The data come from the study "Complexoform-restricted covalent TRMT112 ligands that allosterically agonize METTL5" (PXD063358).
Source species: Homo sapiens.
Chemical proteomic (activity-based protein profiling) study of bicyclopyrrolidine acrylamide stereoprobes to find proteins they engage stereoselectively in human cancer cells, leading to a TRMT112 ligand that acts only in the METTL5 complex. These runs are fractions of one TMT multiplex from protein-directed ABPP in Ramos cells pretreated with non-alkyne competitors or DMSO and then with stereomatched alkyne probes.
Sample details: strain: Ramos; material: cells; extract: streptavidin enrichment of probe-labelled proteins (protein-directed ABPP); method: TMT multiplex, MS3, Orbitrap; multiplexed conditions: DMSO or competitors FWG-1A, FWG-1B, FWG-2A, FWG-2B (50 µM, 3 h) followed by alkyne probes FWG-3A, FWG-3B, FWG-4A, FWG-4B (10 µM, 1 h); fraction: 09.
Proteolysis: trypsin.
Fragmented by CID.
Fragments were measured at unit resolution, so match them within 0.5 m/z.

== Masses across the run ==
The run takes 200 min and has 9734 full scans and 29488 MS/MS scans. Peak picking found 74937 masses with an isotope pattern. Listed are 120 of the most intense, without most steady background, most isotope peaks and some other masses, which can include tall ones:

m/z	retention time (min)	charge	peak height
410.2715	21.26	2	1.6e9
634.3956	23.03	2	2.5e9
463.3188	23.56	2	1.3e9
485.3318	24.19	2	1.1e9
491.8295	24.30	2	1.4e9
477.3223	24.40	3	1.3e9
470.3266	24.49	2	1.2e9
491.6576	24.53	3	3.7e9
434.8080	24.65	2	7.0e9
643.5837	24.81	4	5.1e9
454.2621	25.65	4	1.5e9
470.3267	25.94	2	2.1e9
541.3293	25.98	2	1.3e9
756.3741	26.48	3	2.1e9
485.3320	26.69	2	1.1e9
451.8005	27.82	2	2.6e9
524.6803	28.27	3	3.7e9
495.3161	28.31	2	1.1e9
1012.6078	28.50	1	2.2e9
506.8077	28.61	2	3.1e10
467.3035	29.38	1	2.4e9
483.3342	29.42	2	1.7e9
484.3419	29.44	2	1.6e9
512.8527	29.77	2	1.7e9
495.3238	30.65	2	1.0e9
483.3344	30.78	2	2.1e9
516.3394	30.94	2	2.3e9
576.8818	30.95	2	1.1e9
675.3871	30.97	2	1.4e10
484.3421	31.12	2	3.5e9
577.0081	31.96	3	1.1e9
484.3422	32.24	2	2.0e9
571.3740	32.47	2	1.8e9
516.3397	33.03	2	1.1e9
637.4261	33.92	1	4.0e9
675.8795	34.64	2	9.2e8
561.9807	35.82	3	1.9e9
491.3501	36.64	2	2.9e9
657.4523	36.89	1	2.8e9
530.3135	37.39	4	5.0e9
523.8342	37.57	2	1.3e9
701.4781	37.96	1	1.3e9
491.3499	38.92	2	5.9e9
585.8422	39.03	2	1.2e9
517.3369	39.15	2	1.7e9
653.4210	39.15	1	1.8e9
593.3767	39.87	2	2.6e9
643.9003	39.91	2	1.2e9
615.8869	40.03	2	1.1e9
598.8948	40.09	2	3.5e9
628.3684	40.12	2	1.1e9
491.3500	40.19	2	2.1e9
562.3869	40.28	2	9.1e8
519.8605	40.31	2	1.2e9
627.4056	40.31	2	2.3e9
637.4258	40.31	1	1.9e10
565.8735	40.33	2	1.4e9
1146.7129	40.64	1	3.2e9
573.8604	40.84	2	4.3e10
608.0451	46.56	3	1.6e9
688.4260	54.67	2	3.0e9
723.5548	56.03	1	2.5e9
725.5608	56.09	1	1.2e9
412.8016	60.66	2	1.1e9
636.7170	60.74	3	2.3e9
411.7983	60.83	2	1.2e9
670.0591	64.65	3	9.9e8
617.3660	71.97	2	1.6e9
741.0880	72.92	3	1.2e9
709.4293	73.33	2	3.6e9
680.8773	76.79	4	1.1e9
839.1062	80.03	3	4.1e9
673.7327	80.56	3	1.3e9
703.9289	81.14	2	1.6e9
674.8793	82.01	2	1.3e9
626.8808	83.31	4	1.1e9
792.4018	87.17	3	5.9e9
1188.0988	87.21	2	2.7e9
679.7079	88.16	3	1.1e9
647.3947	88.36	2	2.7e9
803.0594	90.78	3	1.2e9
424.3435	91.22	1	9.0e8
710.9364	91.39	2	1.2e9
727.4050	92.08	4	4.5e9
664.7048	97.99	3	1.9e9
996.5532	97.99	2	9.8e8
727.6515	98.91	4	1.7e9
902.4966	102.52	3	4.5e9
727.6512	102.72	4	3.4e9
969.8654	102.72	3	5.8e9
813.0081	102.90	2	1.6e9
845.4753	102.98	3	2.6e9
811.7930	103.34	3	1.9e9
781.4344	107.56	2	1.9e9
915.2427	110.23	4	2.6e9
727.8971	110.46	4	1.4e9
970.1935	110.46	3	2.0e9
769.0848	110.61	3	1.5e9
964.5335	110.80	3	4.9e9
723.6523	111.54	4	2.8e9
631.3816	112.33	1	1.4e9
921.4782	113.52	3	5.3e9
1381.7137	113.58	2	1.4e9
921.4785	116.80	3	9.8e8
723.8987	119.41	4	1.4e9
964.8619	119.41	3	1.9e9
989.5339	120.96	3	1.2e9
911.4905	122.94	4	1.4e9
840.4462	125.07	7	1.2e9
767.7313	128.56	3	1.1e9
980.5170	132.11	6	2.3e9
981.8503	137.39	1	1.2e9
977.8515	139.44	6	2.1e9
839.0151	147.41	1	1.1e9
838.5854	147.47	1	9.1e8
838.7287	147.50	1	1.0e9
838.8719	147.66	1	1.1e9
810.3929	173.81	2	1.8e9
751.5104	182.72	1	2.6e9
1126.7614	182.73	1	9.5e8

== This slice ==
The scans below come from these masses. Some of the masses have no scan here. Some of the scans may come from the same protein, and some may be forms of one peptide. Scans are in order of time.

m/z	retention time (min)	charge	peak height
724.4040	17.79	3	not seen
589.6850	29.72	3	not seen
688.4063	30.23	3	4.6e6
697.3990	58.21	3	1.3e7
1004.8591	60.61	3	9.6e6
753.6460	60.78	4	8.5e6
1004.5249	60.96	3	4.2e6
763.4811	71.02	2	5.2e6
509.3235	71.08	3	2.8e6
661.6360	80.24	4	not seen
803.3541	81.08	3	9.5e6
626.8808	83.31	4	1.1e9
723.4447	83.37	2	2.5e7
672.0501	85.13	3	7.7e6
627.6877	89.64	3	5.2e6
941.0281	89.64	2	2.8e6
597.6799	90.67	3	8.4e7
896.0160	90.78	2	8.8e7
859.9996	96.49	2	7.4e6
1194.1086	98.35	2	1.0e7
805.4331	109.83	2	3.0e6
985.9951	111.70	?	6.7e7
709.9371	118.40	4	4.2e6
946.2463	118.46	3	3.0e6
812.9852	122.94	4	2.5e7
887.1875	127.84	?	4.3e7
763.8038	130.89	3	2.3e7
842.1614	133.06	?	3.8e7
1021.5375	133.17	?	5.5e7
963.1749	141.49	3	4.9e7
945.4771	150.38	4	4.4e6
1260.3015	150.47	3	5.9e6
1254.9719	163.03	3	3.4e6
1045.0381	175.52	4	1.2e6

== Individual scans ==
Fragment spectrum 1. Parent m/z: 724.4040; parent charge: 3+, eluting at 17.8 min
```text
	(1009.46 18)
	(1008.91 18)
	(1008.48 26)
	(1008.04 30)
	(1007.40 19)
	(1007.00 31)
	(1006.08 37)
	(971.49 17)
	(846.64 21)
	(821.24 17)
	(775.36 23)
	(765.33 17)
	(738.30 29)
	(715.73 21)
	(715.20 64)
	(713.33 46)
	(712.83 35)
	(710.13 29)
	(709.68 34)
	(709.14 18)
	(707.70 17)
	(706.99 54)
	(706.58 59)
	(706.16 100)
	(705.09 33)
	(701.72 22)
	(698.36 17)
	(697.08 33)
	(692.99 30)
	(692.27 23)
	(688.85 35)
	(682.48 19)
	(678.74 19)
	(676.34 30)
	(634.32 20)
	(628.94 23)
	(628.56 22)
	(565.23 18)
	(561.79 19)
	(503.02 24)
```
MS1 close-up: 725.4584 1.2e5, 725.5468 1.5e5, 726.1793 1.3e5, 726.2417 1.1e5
Best match: (+304.21)-K(+304.21)GSQITQQSTNQSR
Assignment confidence: probable, 90%
Protein: Cyclin-dependent kinase 9 (CDK9, P50750)
Peak annotations:
| m/z | ion |
|---|---|
| 561.79 | b5++ |
| 676.34 | b7++ |
| 692.27 | y6+ |

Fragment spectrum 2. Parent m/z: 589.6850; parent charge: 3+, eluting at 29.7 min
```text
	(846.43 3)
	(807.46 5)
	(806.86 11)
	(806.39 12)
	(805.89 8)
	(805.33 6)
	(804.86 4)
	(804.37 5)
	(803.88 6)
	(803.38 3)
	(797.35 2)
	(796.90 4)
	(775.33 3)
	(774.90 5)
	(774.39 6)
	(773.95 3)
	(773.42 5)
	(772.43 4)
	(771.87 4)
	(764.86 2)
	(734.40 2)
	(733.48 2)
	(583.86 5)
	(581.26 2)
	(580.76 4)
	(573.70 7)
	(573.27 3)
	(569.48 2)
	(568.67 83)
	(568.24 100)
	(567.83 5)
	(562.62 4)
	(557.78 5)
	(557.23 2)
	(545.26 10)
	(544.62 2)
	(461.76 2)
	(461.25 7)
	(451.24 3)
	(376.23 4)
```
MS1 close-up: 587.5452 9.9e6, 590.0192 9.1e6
Best match: (+304.21)-ALK(+304.21)PANM(+15.99)LER
Assignment confidence: probable, 90%
Protein: N-alpha-acetyltransferase 15, NatA auxiliary subunit (NAA15, Q9BXJ9)
Peak annotations:
| m/z | ion |
|---|---|
| 376.23 | b1+ |
| 545.26 | b5++ |
| 846.43 | y7+ |

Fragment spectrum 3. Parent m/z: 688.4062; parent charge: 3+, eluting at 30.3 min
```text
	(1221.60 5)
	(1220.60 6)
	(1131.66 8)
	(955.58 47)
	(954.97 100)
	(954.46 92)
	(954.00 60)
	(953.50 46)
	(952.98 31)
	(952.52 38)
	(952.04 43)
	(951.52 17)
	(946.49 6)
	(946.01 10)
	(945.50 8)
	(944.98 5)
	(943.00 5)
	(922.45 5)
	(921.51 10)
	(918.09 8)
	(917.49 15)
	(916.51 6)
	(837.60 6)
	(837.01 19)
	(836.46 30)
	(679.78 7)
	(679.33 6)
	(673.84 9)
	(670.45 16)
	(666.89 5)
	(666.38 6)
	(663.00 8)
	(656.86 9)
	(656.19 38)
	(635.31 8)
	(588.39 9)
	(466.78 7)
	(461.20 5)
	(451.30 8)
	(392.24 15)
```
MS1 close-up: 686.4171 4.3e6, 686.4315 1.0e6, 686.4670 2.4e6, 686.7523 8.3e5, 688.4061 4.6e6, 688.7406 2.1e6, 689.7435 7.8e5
Best match: (+304.21)-SPVSTRPLPSASQK(+304.21)
Assignment confidence: probable, 90%
Protein: Protein LSM14 homolog A (LSM14A, Q8ND56)
Peak annotations:
| m/z | ion |
|---|---|
| 392.24 | b1+ |
| 451.30 | y1+ |
| 466.78 | b6++ |
| 588.39 | b3+ |
| 635.31 | y9-H2O++ |
| 666.38 | y3+ |
| 836.46 | y13++ |
| 921.51 | y6+ |
| 922.45 | y6+ isotope |
| 1131.66 | y8+ |

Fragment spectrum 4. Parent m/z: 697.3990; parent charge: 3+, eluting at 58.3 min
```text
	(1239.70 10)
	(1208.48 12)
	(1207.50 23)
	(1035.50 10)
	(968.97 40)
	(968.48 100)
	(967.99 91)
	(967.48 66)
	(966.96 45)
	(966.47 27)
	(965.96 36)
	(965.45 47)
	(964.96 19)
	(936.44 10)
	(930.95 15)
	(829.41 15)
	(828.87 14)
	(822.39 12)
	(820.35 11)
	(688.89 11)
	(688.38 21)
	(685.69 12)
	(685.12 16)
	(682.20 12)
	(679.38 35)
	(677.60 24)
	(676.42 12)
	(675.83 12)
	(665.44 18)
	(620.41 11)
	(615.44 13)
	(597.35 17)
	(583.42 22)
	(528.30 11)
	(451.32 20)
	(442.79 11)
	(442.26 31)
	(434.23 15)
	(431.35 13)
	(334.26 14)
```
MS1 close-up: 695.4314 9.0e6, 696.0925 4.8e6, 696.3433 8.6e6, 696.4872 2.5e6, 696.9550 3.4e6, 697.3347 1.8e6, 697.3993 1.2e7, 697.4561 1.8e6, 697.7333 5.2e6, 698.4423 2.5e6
Best match: (+304.21)-EWAMNVGDK(+304.21)K(+304.21)
Assignment confidence: probable, 90%
Protein: Catechol O-methyltransferase (COMT, P21964)
Peak annotations:
| m/z | ion |
|---|---|
| 434.23 | b1+ |
| 442.26 | y2++ |
| 451.32 | y1+ |
| 528.30 | y4++ |
| 620.41 | b2+ |
| 822.39 | b4+ |
| 829.41 | y9++ |
| 936.44 | b5+ |
| 1035.50 | b6+ |
| 1207.50 | b8+ |
| 1208.48 | b8+ isotope |

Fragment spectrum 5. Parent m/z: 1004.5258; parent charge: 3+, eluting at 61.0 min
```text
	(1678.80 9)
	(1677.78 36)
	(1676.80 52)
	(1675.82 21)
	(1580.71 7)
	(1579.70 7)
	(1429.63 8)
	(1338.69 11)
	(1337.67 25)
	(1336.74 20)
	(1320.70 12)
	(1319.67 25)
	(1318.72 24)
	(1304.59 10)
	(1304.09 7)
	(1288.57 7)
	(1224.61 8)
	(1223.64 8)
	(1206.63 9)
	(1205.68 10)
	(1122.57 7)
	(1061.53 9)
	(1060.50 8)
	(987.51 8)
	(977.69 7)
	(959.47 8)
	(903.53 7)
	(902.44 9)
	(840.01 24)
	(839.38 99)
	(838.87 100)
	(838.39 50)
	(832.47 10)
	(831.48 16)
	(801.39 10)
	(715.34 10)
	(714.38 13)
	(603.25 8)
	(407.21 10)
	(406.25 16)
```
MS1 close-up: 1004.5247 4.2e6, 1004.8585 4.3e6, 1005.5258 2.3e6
Best match: (+304.21)-TPQTVAGYTIPPGHQVC(+57.02)VSPTVNQR
Assignment confidence: probable, 90%
Protein: Lanosterol 14-alpha demethylase (CYP51A1, Q16850)
Peak annotations:
| m/z | ion |
|---|---|
| 406.25 | b1+ |
| 603.25 | a3+ |
| 714.38 | y6+ |
| 801.39 | y7+ |
| 831.48 | b5+ |
| 832.47 | b5+ isotope |
| 838.87 | y15++ |
| 902.44 | b6+ |
| 959.47 | b7+ |
| 1060.50 | y9+ |
| 1122.57 | b8+ |
| 1205.68 | b9-H2O+ |
| 1223.64 | b9+ |
| 1304.09 | y24++ |
| 1318.72 | b10-H2O+ |
| 1319.67 | b10-NH3+ |
| 1320.70 | b10-NH3+ isotope |
| 1336.74 | b10+ |
| 1675.82 | y15+ |

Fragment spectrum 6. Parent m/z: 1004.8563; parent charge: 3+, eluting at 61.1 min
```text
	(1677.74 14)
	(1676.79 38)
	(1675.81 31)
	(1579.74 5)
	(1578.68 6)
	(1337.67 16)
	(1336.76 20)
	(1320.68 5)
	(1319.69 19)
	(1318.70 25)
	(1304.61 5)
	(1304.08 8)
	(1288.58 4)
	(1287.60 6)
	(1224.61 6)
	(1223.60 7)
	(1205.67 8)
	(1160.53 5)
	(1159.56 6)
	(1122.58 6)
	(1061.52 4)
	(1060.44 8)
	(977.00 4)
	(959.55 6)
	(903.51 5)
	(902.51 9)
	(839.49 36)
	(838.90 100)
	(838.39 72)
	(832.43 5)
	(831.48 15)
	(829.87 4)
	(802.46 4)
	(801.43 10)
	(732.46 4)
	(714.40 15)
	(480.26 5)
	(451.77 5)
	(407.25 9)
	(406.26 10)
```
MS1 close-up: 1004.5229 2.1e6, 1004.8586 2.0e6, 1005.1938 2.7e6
Against scan 5, this peptide measures about 0.99 Da heavier. Shared peaks include scan 5's b8+, b9+, b10+, y6+, y7+, y9+, y15++ and y24++.
Best match: (+304.21)-TPQTVAGYTIPPGHQ(+0.98)VC(+57.02)VSPTVNQR
Assignment confidence: uncertain, 60%
Close rivals: (+304.21)-TPQTVAGYTIPPGHQVC(+57.02)VSPTVNQR as its M+1 isotope [outside chance, 20%]; (+304.21)-TPQTVAGYTIPPGHQVC(+57.02)VSPTVN(+0.98)QR [outside chance, 5%]
Protein: Lanosterol 14-alpha demethylase (CYP51A1, Q16850)
Peak annotations under the best match:
| m/z | ion |
|---|---|
| 406.26 | b1+ |
| 451.77 | b6++ |
| 480.26 | b7++ |
| 714.40 | y6+ |
| 732.46 | b4+ |
| 801.43 | y7+ |
| 802.46 | y7+ isotope |
| 829.87 | y15-H2O++ |
| 831.48 | b5+ |
| 832.43 | b5+ isotope |
| 838.90 | y15++ |
| 902.51 | b6+ |
| 903.51 | b6+ isotope |
| 959.55 | b7+ |
| 977.00 | b16++ |
| 1060.44 | y9+ |
| 1061.52 | y9+ isotope |
| 1122.58 | b8+ |
| 1159.56 | y10+ |
| 1160.53 | y10+ isotope |
| 1205.67 | b9-H2O+ |
| 1223.60 | b9+ |
| 1224.61 | b9+ isotope |
| 1304.08 | y24++ |
| 1318.70 | b10-H2O+ |
| 1336.76 | b10+ |
| 1337.67 | b10+ isotope |
| 1676.79 | y15+ |
| 1677.74 | y15+ isotope |

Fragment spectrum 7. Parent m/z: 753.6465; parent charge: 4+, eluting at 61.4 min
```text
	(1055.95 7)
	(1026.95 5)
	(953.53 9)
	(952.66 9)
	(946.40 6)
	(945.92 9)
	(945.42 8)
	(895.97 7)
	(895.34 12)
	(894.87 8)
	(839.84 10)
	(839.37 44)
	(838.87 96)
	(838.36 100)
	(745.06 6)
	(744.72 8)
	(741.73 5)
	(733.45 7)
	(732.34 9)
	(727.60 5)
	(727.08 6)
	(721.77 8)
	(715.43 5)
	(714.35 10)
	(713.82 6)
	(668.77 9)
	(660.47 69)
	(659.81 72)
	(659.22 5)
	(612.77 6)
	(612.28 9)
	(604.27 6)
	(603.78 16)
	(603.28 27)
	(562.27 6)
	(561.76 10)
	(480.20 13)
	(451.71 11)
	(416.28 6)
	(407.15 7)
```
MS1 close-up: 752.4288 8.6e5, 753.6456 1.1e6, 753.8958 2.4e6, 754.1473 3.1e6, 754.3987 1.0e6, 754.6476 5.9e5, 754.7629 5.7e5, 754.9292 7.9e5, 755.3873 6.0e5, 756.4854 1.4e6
Best match: (+304.21)-TPQTVAGYTIPPGHQVC(+57.02)VSPTVNQR
Assignment confidence: probable, 90%
Protein: Lanosterol 14-alpha demethylase (CYP51A1, Q16850)
Peak annotations:
| m/z | ion |
|---|---|
| 603.28 | a3+ |
| 714.35 | y6+ |
| 732.34 | b4+ |
| 838.36 | y15++ |
| 895.34 | y16++ |
| 945.92 | y17++ |
| 1026.95 | y18++ |

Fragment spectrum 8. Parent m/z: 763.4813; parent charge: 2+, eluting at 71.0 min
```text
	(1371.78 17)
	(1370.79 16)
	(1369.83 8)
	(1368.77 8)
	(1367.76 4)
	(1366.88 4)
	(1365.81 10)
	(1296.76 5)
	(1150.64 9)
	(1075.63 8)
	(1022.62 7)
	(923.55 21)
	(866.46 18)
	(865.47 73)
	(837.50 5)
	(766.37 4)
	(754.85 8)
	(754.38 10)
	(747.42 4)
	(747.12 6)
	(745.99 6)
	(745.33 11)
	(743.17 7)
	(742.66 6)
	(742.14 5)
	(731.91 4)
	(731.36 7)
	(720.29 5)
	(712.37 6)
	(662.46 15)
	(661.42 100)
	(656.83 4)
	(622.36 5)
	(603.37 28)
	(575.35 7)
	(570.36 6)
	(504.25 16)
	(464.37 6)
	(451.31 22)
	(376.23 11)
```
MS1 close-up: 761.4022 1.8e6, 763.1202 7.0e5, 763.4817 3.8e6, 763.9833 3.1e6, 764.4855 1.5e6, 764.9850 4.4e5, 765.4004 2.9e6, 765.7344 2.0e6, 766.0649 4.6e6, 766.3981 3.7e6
Best match: (+304.21)-AQVYVPLK(+304.21)
Assignment confidence: secure, 99%
Protein: Kinetochore protein NDC80 homolog (NDC80, O14777)
Peak annotations:
| m/z | ion |
|---|---|
| 376.23 | b1+ |
| 451.31 | y1+ |
| 504.25 | b2+ |
| 575.35 | a3+ |
| 603.37 | b3+ |
| 661.42 | y3+ |
| 662.46 | y3+ isotope |
| 754.38 | precursor-H2O++ |
| 766.37 | b4+ |
| 837.50 | a5+ |
| 865.47 | b5+ |
| 866.46 | b5+ isotope |
| 923.55 | y5+ |
| 1022.62 | y6+ |
| 1075.63 | b7+ |
| 1150.64 | y7+ |

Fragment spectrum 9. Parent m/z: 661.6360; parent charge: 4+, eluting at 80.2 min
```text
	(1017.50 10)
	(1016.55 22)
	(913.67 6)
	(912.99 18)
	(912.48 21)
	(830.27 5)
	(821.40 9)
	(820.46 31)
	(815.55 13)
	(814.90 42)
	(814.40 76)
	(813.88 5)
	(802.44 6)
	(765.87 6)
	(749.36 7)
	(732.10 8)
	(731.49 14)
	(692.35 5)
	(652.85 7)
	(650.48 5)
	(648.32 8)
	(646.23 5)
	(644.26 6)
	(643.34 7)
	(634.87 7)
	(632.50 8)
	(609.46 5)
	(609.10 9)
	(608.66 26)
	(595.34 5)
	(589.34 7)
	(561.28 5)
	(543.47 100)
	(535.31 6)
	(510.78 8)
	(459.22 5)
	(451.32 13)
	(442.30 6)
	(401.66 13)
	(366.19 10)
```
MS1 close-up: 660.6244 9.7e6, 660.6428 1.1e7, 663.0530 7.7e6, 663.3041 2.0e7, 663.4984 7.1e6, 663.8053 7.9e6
Best match: (+304.21)-ETITAPVPFDFTHK(+304.21)K(+304.21)
Assignment confidence: secure, 99%
Protein: Elongation factor G, mitochondrial (GFM1, Q96RP9)
Peak annotations:
| m/z | ion |
|---|---|
| 442.30 | y2++ |
| 451.32 | y1+ |
| 510.78 | y3++ |
| 535.31 | b2+ |
| 543.47 | y8+++ |
| 561.28 | y4++ |
| 608.66 | y10+++ |
| 634.87 | y5++ |
| 648.32 | b3+ |
| 692.35 | y6++ |
| 749.36 | b4+ |
| 765.87 | y7++ |
| 802.44 | b5-H2O+ |
| 814.40 | y8++ |
| 820.46 | b5+ |
| 821.40 | b5+ isotope |
| 912.48 | y10++ |
| 1016.55 | b7+ |
| 1017.50 | b7+ isotope |

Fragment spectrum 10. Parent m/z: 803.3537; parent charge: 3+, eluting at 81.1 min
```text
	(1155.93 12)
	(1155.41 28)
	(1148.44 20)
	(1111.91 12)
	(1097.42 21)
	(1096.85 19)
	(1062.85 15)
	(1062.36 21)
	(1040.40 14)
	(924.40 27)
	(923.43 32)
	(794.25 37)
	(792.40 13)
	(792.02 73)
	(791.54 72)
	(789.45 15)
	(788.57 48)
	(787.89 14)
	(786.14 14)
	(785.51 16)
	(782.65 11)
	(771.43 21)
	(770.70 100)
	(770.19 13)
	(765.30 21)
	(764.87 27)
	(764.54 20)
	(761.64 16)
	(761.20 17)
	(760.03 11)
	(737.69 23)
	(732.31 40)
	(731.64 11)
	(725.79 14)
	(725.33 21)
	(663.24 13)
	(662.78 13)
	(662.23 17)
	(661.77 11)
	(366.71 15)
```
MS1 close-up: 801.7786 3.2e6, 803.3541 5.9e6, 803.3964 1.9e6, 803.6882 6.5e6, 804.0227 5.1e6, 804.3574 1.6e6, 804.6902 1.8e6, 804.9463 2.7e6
Best match: no reliable match

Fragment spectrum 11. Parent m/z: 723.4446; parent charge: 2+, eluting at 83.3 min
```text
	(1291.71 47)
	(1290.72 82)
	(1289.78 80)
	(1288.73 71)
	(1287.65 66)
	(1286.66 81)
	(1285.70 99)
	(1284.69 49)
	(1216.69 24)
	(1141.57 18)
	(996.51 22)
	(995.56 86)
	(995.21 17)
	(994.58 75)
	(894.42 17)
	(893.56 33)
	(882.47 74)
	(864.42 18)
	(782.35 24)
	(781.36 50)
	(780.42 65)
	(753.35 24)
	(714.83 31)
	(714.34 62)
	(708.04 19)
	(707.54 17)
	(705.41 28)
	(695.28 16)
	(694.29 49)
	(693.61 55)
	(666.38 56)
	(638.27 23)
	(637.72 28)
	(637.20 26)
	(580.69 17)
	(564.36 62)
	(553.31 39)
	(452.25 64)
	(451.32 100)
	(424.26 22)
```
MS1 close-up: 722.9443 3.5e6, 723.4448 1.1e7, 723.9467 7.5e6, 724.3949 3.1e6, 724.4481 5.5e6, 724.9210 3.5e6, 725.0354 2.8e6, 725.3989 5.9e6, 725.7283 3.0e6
Best match: (+304.21)-FTLSEIK(+304.21)
Assignment confidence: secure, 99%
Protein: Cyclin-dependent kinase 9 (CDK9, P50750)
Peak annotations:
| m/z | ion |
|---|---|
| 424.26 | a1+ |
| 451.32 | y1+ |
| 553.31 | b2+ |
| 564.36 | y2+ |
| 666.38 | b3+ |
| 693.61 | y3+ |
| 714.34 | precursor-H2O++ |
| 753.35 | b4+ |
| 780.42 | y4+ |
| 864.42 | b5-H2O+ |
| 882.47 | b5+ |
| 893.56 | y5+ |
| 894.42 | y5+ isotope |
| 994.58 | y6+ |
| 995.56 | b6+ |
| 996.51 | b6+ isotope |

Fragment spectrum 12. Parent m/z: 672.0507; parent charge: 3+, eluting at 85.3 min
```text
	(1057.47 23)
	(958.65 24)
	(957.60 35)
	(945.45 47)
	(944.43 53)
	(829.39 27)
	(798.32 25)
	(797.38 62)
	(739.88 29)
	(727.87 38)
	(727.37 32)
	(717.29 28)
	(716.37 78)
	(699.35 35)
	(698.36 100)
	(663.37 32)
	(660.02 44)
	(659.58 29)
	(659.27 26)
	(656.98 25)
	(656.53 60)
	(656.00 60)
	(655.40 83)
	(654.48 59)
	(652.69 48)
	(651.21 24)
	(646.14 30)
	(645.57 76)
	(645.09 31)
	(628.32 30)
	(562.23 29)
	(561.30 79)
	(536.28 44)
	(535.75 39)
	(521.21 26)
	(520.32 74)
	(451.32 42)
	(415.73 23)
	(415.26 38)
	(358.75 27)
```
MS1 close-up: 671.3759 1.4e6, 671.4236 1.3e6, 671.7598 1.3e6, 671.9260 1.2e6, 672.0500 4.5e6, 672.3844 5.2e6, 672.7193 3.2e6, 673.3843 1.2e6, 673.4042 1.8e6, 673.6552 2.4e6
Best match: (+304.21)-SQPVLQIFVHGESLR
Assignment confidence: secure, 99%
Protein: Long-chain-fatty-acid--CoA ligase 5 (ACSL5, Q9ULC5)
Peak annotations:
| m/z | ion |
|---|---|
| 358.75 | b4++ |
| 520.32 | b2+ |
| 521.21 | b2+ isotope |
| 536.28 | b7++ |
| 561.30 | y5+ |
| 562.23 | y5+ isotope |
| 659.27 | b9++ |
| 698.36 | y6+ |
| 716.37 | b4+ |
| 717.29 | b4+ isotope |
| 727.87 | b10++ |
| 797.38 | y7+ |
| 798.32 | y7+ isotope |
| 829.39 | b5+ |
| 944.43 | y8+ |
| 957.60 | b6+ |
| 958.65 | b6+ isotope |
| 1057.47 | y9+ |

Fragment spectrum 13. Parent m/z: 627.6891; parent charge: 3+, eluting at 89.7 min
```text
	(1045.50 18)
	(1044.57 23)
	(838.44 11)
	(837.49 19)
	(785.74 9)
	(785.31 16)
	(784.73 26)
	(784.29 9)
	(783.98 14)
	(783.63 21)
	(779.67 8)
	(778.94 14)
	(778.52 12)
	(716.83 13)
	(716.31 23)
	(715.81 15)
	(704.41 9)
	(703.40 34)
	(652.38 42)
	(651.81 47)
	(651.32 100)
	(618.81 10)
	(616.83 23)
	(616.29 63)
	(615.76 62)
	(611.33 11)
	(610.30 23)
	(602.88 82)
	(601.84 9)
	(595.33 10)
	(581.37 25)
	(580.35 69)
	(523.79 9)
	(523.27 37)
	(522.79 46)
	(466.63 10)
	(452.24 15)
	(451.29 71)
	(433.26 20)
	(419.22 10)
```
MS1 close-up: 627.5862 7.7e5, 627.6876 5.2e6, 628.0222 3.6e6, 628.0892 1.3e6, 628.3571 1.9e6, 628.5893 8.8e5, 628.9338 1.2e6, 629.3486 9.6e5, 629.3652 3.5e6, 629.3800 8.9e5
Best match: (+304.21)-QPLC(+57.02)QLWAEK(+304.21)
Assignment confidence: secure, 99%
Protein: Solute carrier organic anion transporter family member 4A1 (SLCO4A1, Q96BD0)
Peak annotations:
| m/z | ion |
|---|---|
| 419.22 | y4++ |
| 433.26 | b1+ |
| 451.29 | y1+ |
| 452.24 | y1+ isotope |
| 522.79 | b6++ |
| 580.35 | y2+ |
| 581.37 | y2+ isotope |
| 616.29 | b7++ |
| 651.81 | b8++ |
| 715.81 | b9++ or y9-H2O++ |
| 837.49 | y4+ |
| 838.44 | y4+ isotope |
| 1044.57 | b6+ |
| 1045.50 | b6+ isotope |

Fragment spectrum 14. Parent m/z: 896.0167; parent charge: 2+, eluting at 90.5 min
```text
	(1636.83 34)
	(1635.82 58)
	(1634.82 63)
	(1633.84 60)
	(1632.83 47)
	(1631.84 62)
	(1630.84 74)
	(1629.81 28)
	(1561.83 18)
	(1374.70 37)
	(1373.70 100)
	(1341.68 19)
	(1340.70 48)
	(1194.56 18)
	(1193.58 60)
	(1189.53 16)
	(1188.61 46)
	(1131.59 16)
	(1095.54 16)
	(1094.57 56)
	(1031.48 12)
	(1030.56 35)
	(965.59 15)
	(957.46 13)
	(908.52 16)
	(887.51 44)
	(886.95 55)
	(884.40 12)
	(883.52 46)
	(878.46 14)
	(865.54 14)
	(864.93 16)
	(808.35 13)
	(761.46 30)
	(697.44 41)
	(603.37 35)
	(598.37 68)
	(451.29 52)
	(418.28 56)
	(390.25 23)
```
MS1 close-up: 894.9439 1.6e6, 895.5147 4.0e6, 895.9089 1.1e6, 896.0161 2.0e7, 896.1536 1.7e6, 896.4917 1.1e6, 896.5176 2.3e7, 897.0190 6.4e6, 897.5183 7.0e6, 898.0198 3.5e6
Best match: (+304.21)-IGQGTFGEVFK(+304.21)
Assignment confidence: secure, 99%
Protein: Cyclin-dependent kinase 9 (CDK9, P50750)
Peak annotations:
| m/z | ion |
|---|---|
| 390.25 | a1+ |
| 418.28 | b1+ |
| 451.29 | y1+ |
| 598.37 | y2+ |
| 603.37 | b3+ |
| 697.44 | y3+ |
| 761.46 | b5+ |
| 865.54 | y5-H2O+ |
| 883.52 | y5+ |
| 884.40 | y5+ isotope |
| 886.95 | precursor-H2O++ |
| 908.52 | b6+ |
| 965.59 | b7+ |
| 1030.56 | y6+ |
| 1031.48 | y6+ isotope |
| 1094.57 | b8+ |
| 1095.54 | b8+ isotope |
| 1131.59 | y7+ |
| 1188.61 | y8+ |
| 1189.53 | y8+ isotope |
| 1193.58 | b9+ |
| 1194.56 | b9+ isotope |
| 1340.70 | b10+ |
| 1341.68 | b10+ isotope |
| 1373.70 | y10+ |
| 1374.70 | y10+ isotope |

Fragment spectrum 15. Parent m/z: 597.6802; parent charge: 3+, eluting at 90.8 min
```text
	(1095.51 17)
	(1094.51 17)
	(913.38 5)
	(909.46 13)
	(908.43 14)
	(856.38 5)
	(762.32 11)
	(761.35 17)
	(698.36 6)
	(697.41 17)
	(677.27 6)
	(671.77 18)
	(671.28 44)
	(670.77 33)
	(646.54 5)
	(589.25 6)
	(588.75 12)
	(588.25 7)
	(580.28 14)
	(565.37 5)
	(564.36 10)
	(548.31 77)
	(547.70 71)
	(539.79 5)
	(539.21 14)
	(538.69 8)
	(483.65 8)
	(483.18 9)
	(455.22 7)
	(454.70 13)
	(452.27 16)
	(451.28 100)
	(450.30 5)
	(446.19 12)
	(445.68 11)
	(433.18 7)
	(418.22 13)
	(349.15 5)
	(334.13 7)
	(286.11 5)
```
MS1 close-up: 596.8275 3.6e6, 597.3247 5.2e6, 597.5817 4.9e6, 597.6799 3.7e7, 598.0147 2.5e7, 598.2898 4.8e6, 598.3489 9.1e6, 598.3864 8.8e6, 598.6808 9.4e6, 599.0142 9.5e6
Same neutral mass as scan 14, in a different charge state and at about the same time. The peaks in common include that scan's b1+, b5+, b6+, b8+, y1+ and y3+.
Best match: (+304.21)-IGQGTFGEVFK(+304.21)
Assignment confidence: secure, 99%
Protein: Cyclin-dependent kinase 9 (CDK9, P50750)
Peak annotations:
| m/z | ion |
|---|---|
| 349.15 | y3++ |
| 418.22 | b1+ |
| 445.68 | b6-H2O++ |
| 451.28 | y1+ |
| 452.27 | y1+ isotope |
| 454.70 | b6++ |
| 483.18 | b7++ |
| 538.69 | b8-H2O++ |
| 547.70 | b8++ |
| 580.28 | y2-H2O+ |
| 588.25 | b9-H2O++ |
| 671.28 | b10++ |
| 697.41 | y3+ |
| 698.36 | y3+ isotope |
| 761.35 | b5+ |
| 762.32 | b5+ isotope |
| 908.43 | b6+ |
| 1094.51 | b8+ |

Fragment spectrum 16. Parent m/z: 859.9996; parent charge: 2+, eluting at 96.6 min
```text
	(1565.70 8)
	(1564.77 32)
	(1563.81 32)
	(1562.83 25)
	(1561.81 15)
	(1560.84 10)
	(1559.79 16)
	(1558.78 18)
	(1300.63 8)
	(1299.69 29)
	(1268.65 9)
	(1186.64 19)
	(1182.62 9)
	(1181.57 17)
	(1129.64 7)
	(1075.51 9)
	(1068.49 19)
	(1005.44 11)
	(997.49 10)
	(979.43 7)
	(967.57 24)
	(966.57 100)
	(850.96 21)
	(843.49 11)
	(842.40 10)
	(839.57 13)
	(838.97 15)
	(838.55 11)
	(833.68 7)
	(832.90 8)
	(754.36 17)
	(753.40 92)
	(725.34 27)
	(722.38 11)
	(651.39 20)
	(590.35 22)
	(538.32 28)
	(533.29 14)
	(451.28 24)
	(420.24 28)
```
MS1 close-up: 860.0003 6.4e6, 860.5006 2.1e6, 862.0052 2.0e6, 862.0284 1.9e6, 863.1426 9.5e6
Best match: (+304.21)-DLGYPFALSK(+304.21)
Assignment confidence: secure, 99%
Protein: Kinetochore protein NDC80 homolog (NDC80, O14777)
Peak annotations:
| m/z | ion |
|---|---|
| 420.24 | b1+ |
| 451.28 | y1+ |
| 533.29 | b2+ |
| 538.32 | y2+ |
| 590.35 | b3+ |
| 651.39 | y3+ |
| 722.38 | y4+ |
| 725.34 | a4+ |
| 753.40 | b4+ |
| 754.36 | b4+ isotope |
| 850.96 | precursor-H2O++ |
| 966.57 | y6+ |
| 967.57 | y6+ isotope |
| 979.43 | b6-H2O+ |
| 997.49 | b6+ |
| 1068.49 | b7+ |
| 1129.64 | y7+ |
| 1181.57 | b8+ |
| 1182.62 | b8+ isotope |
| 1186.64 | y8+ |
| 1268.65 | b9+ |
| 1299.69 | y9+ |
| 1300.63 | y9+ isotope |

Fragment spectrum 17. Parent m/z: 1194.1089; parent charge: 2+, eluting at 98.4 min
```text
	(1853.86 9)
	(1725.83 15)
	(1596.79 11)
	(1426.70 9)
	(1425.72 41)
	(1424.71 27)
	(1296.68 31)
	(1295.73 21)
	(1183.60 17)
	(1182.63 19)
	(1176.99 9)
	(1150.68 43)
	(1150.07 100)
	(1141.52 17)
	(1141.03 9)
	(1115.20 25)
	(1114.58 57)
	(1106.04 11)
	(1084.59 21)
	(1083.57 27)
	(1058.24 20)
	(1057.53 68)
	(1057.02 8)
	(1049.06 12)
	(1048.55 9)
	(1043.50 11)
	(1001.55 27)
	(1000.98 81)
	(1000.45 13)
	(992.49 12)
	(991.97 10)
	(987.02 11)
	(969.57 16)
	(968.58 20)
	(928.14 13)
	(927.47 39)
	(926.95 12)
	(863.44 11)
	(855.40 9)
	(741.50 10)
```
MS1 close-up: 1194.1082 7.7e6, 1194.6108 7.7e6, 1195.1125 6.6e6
Best match: unknown

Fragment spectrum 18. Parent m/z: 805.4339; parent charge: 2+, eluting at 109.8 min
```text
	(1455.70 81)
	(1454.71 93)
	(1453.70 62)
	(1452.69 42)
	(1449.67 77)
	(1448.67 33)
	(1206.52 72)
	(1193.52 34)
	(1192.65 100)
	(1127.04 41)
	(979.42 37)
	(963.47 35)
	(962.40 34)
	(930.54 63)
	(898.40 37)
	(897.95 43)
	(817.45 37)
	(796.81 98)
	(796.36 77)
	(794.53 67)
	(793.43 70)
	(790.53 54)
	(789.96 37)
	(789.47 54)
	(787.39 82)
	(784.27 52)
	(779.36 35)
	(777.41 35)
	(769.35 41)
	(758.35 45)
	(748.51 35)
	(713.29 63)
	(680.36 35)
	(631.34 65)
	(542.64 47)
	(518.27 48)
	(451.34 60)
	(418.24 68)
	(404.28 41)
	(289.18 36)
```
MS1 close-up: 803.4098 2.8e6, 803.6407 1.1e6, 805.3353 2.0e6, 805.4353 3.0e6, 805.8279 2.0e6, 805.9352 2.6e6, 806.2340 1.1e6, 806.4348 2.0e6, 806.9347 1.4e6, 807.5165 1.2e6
Best match: (+304.21)-VNLWIFDENR
Assignment confidence: secure, 99%
Protein: TPR and ankyrin repeat-containing protein 1 (TRANK1, O15050)
Peak annotations:
| m/z | ion |
|---|---|
| 289.18 | y2+ |
| 404.28 | b1+ |
| 418.24 | y3+ |
| 518.27 | b2+ |
| 631.34 | b3+ |
| 680.36 | y5+ |
| 789.47 | a4+ |
| 793.43 | y6+ |
| 796.36 | precursor-H2O++ |
| 817.45 | b4+ |
| 930.54 | b5+ |
| 979.42 | y7+ |
| 1192.65 | b7+ |
| 1193.52 | b7+ isotope |
| 1206.52 | y9+ |

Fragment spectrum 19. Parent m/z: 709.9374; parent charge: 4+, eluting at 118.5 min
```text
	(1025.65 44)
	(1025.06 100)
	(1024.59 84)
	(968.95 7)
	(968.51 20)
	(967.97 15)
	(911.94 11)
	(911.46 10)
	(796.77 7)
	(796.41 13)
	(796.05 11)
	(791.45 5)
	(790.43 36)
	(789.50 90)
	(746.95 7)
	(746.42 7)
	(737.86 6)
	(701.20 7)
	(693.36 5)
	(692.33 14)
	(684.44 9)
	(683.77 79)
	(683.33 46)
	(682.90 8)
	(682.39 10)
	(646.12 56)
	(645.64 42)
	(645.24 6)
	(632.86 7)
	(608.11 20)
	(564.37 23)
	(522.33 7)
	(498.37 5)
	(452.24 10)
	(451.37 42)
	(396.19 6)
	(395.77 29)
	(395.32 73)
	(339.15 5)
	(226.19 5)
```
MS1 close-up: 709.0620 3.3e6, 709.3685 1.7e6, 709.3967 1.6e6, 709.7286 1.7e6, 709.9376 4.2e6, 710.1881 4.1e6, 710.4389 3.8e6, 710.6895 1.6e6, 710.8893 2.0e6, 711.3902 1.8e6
Best match: (+304.21)-DK(+304.21)VTLVVGASQDIIPQLK(+304.21)
Assignment confidence: secure, 99%
Protein: Catechol O-methyltransferase (COMT, P21964)
Peak annotations:
| m/z | ion |
|---|---|
| 226.19 | y1++ |
| 395.32 | y4++ |
| 451.37 | y1+ |
| 452.24 | y1+ isotope |
| 564.37 | y2+ |
| 632.86 | b6++ |
| 682.39 | b7++ |
| 692.33 | y3+ |
| 693.36 | y3+ isotope |
| 746.42 | b9++ |
| 789.50 | y4+ |
| 790.43 | y4+ isotope |
| 911.94 | b12++ |
| 968.51 | b13++ |
| 1025.06 | b14++ |

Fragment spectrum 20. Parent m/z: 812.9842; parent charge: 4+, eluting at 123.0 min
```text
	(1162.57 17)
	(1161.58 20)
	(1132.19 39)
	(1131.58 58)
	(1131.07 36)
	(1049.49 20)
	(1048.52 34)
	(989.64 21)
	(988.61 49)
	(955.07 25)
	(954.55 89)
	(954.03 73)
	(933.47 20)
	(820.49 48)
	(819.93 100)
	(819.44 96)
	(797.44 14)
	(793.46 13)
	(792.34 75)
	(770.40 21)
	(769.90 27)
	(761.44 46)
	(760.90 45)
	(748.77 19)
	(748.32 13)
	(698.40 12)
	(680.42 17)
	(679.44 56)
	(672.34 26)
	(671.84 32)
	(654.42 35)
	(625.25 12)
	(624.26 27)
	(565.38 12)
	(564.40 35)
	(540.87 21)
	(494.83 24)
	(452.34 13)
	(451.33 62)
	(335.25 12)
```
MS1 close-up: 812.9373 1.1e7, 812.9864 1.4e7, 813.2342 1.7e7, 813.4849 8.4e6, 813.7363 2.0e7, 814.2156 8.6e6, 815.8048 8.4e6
Best match: (+304.21)-GVAGALRPLVQATVPATPEQPVLDLK(+304.21)
Assignment confidence: probable, 90%
Protein: Putative cytochrome b-c1 complex subunit Rieske-like protein 1 (UQCRFS1P1, P0C7P4) (or a close relative)
Peak annotations:
| m/z | ion |
|---|---|
| 451.33 | y1+ |
| 452.34 | y1+ isotope |
| 494.83 | y6++ |
| 564.40 | y2+ |
| 565.38 | y2+ isotope |
| 679.44 | y3+ |
| 680.42 | y3+ isotope |
| 769.90 | b13++ |
| 792.34 | y4+ |
| 793.46 | y4+ isotope |
| 819.93 | b14++ |
| 954.55 | b17++ |
| 988.61 | y6+ |
| 989.64 | y6+ isotope |
| 1131.58 | b20++ |

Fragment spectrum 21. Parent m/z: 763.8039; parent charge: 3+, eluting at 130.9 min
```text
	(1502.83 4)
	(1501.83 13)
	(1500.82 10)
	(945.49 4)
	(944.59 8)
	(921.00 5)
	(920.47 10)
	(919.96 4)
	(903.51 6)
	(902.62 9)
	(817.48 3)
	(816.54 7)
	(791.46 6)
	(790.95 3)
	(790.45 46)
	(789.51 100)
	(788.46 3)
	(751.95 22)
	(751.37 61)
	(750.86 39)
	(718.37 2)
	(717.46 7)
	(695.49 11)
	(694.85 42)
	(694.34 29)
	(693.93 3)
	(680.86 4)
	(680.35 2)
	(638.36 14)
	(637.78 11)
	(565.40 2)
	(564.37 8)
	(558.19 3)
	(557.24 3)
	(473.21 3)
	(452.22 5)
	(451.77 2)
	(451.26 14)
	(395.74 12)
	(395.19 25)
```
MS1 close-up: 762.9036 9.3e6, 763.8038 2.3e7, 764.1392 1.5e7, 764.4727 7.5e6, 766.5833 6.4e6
Against scan 19, the neutral mass is about 547.33 Da lighter. Recurring here: scan 19's y1+, y2+, y4+ and y4++. Shifted by that mass, divided by the ion's charge: that scan's b12++ to 638.36 (b10++ here), b13++ to 694.85 (b11++ here), b14++ to 751.37 (b12++ here).
Best match: (+304.21)-VTLVVGASQDIIPQLK(+304.21)
Assignment confidence: secure, 99%
Protein: Catechol O-methyltransferase (COMT, P21964)
Peak annotations:
| m/z | ion |
|---|---|
| 395.19 | y4++ |
| 451.26 | y1+ |
| 451.77 | y5++ |
| 564.37 | y2+ |
| 565.40 | y2+ isotope |
| 638.36 | b10++ |
| 694.85 | b11++ |
| 717.46 | b4+ |
| 718.37 | b4+ isotope |
| 751.37 | b12++ |
| 788.46 | a5+ |
| 789.51 | y4+ |
| 790.45 | y4+ isotope |
| 816.54 | b5+ |
| 817.48 | b5+ isotope |
| 902.62 | y5+ |
| 903.51 | y5+ isotope |
| 920.47 | b15++ |
| 944.59 | b7+ |
| 945.49 | b7+ isotope |
| 1500.82 | b12+ |

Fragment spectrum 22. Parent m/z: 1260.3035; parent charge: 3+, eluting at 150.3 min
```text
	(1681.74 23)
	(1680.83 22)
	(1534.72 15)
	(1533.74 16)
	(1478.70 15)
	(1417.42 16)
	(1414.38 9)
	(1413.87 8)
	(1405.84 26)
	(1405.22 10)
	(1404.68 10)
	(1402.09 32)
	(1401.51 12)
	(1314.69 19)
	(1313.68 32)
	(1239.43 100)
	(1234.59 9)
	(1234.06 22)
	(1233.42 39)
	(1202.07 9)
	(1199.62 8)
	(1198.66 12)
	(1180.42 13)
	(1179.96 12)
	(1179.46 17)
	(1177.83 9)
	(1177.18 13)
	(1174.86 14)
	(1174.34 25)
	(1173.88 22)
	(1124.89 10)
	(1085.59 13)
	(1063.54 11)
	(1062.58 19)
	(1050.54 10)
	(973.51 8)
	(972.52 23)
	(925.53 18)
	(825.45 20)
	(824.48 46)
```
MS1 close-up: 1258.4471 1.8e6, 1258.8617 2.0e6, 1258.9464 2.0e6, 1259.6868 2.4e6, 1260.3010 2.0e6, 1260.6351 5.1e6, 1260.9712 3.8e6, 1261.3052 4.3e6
Best match: (+304.21)-LYEFDLIDGYFPTVNYTTM(+15.99)IHTPENPVIR
Assignment confidence: probable, 90%
Protein: Lanosterol 14-alpha demethylase (CYP51A1, Q16850)
Peak annotations:
| m/z | ion |
|---|---|
| 824.48 | y7+ |
| 825.45 | y7+ isotope |
| 925.53 | y8+ |
| 972.52 | b5+ |
| 973.51 | b5+ isotope |
| 1062.58 | y9+ |
| 1063.54 | y9+ isotope |
| 1085.59 | b6+ |
| 1198.66 | b7+ |
| 1199.62 | b7+ isotope |
| 1233.42 | y21++ |
| 1313.68 | b8+ |
| 1314.69 | b8+ isotope |
| 1404.68 | y24++ |
| 1478.70 | b22++ |
| 1533.74 | b10+ |
| 1534.72 | b10+ isotope |
| 1680.83 | b11+ |
| 1681.74 | b11+ isotope |

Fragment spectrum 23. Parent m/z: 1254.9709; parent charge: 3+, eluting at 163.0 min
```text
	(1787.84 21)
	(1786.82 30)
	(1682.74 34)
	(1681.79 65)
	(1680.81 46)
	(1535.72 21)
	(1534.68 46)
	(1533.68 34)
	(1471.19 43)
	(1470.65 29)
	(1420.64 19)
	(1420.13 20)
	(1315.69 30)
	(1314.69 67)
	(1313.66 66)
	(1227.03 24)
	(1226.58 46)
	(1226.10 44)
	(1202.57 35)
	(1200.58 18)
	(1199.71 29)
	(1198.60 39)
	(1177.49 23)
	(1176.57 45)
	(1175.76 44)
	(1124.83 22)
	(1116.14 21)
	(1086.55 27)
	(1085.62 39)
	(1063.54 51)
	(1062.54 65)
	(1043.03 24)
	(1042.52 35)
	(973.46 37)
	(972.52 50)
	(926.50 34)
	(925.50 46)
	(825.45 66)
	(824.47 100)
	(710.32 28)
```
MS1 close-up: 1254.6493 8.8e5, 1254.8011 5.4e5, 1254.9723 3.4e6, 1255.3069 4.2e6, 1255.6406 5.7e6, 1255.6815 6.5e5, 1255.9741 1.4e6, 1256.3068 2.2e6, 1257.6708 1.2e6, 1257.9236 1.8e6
Against scan 22, this peptide measures about 16.00 Da lighter. The peaks in common include scan 22's b6+, b7+, b8+, b10+, b11+, y7+, y8+ and y9+. Shifted by that mass, divided by the ion's charge: scan 22's b22++ to 1470.65.
Best match: (+304.21)-LYEFDLIDGYFPTVNYTTMIHTPENPVIR
Assignment confidence: probable, 90%
Protein: Lanosterol 14-alpha demethylase (CYP51A1, Q16850)
Peak annotations:
| m/z | ion |
|---|---|
| 710.32 | b3+ |
| 824.47 | y7+ |
| 825.45 | y7+ isotope |
| 925.50 | y8+ |
| 926.50 | y8+ isotope |
| 972.52 | b5+ |
| 973.46 | b5+ isotope |
| 1042.52 | y18++ |
| 1062.54 | y9+ |
| 1063.54 | y9+ isotope |
| 1085.62 | b6+ |
| 1086.55 | b6+ isotope |
| 1175.76 | y10+ |
| 1198.60 | b7+ |
| 1199.71 | b7+ isotope |
| 1226.10 | y21++ |
| 1313.66 | b8+ |
| 1314.69 | b8+ isotope |
| 1420.13 | b21++ |
| 1470.65 | b22++ |
| 1533.68 | b10+ |
| 1680.81 | b11+ |

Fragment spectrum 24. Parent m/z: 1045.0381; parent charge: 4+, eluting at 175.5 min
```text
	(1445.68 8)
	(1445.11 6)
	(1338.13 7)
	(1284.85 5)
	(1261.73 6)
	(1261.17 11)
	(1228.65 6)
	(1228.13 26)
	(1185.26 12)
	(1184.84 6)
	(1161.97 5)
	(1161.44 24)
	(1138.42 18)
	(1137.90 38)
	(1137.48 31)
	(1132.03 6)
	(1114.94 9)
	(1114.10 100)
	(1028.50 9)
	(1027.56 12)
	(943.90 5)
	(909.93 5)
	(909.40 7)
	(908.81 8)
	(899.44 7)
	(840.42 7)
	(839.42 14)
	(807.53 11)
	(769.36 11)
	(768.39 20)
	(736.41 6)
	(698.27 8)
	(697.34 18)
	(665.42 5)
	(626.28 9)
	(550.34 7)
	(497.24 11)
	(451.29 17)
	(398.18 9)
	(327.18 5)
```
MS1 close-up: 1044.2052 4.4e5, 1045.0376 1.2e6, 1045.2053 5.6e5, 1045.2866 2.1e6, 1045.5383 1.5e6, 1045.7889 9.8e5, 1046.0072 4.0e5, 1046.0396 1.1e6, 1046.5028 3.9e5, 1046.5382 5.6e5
Best match: (+42.01)-AAAAAVEAAAPMGALWGLVHDFVVGQQEGPADQVAADVK(+304.21)
Assignment confidence: probable, 90%
Protein: MMS19 nucleotide excision repair protein homolog (MMS19, Q96T76)
Peak annotations:
| m/z | ion |
|---|---|
| 327.18 | b4+ |
| 398.18 | b5+ |
| 451.29 | y1+ |
| 497.24 | b6+ |
| 550.34 | y2+ |
| 626.28 | b7+ |
| 665.42 | y3+ |
| 697.34 | b8+ |
| 698.27 | b8+ isotope |
| 736.41 | y4+ |
| 768.39 | b9+ |
| 769.36 | b9+ isotope |
| 807.53 | y5+ |
| 839.42 | b10+ |
| 840.42 | b10+ isotope |
| 1132.03 | b23++ |
| 1137.48 | y30+++ |
| 1184.84 | y32+++ |
| 1338.13 | b27++ |

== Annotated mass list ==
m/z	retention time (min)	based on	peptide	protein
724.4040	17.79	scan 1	(+304.21)-K(+304.21)GSQITQQSTNQSR	CDK9
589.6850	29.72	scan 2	(+304.21)-ALK(+304.21)PANM(+15.99)LER	NAA15
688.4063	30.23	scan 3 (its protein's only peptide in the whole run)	(+304.21)-SPVSTRPLPSASQK(+304.21)	LSM14A (rests on one peptide)
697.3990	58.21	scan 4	(+304.21)-EWAMNVGDK(+304.21)K(+304.21)	COMT
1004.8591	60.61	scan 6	(+304.21)-TPQTVAGYTIPPGHQ(+0.98)VC(+57.02)VSPTVNQR (modification uncertain)	CYP51A1
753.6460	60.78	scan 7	(+304.21)-TPQTVAGYTIPPGHQVC(+57.02)VSPTVNQR	CYP51A1
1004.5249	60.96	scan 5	(+304.21)-TPQTVAGYTIPPGHQVC(+57.02)VSPTVNQR	CYP51A1
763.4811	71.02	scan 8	(+304.21)-AQVYVPLK(+304.21)	NDC80
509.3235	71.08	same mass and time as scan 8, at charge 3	(+304.21)-AQVYVPLK(+304.21)	NDC80
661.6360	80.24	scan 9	(+304.21)-ETITAPVPFDFTHK(+304.21)K(+304.21)	GFM1
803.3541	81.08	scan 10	unknown	-
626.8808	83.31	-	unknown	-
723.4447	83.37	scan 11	(+304.21)-FTLSEIK(+304.21)	CDK9
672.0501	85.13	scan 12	(+304.21)-SQPVLQIFVHGESLR	ACSL5
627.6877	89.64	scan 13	(+304.21)-QPLC(+57.02)QLWAEK(+304.21)	SLCO4A1
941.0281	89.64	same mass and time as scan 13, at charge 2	(+304.21)-QPLC(+57.02)QLWAEK(+304.21)	SLCO4A1
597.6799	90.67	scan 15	(+304.21)-IGQGTFGEVFK(+304.21)	CDK9
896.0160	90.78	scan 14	(+304.21)-IGQGTFGEVFK(+304.21)	CDK9
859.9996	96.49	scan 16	(+304.21)-DLGYPFALSK(+304.21)	NDC80
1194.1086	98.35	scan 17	unknown	-
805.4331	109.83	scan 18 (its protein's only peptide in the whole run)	(+304.21)-VNLWIFDENR	TRANK1 (rests on one peptide)
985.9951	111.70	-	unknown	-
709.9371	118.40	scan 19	(+304.21)-DK(+304.21)VTLVVGASQDIIPQLK(+304.21)	COMT
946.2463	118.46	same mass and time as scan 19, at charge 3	(+304.21)-DK(+304.21)VTLVVGASQDIIPQLK(+304.21)	COMT
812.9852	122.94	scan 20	(+304.21)-GVAGALRPLVQATVPATPEQPVLDLK(+304.21)	UQCRFS1P1 (or a close relative)
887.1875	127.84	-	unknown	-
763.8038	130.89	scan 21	(+304.21)-VTLVVGASQDIIPQLK(+304.21)	COMT
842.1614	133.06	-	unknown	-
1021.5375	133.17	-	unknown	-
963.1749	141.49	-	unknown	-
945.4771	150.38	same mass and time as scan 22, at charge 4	(+304.21)-LYEFDLIDGYFPTVNYTTM(+15.99)IHTPENPVIR	CYP51A1
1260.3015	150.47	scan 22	(+304.21)-LYEFDLIDGYFPTVNYTTM(+15.99)IHTPENPVIR	CYP51A1
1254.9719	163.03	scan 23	(+304.21)-LYEFDLIDGYFPTVNYTTMIHTPENPVIR	CYP51A1
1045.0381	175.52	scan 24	(+42.01)-AAAAAVEAAAPMGALWGLVHDFVVGQQEGPADQVAADVK(+304.21)	MMS19

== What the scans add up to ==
- Scans 1, 11, 14 and 15: 3 peptides of Cyclin-dependent kinase 9 (CDK9, P50750). These scans cover residues 25-35, 121-127 and 345-358 of its 372 residues.
- Scans 4, 19 and 21: 3 peptides of Catechol O-methyltransferase (COMT, P21964). These scans cover residues 87-96 and 160-177 of its 271 residues.
- Scans 5, 6, 7, 22 and 23: 2 peptides of Lanosterol 14-alpha demethylase (CYP51A1, Q16850). These scans cover residues 392-416 and 475-503 of its 509 residues.
- Scans 8 and 16: 2 peptides of Kinetochore protein NDC80 homolog (NDC80, O14777). These scans cover residues 157-166 and 455-462 of its 642 residues.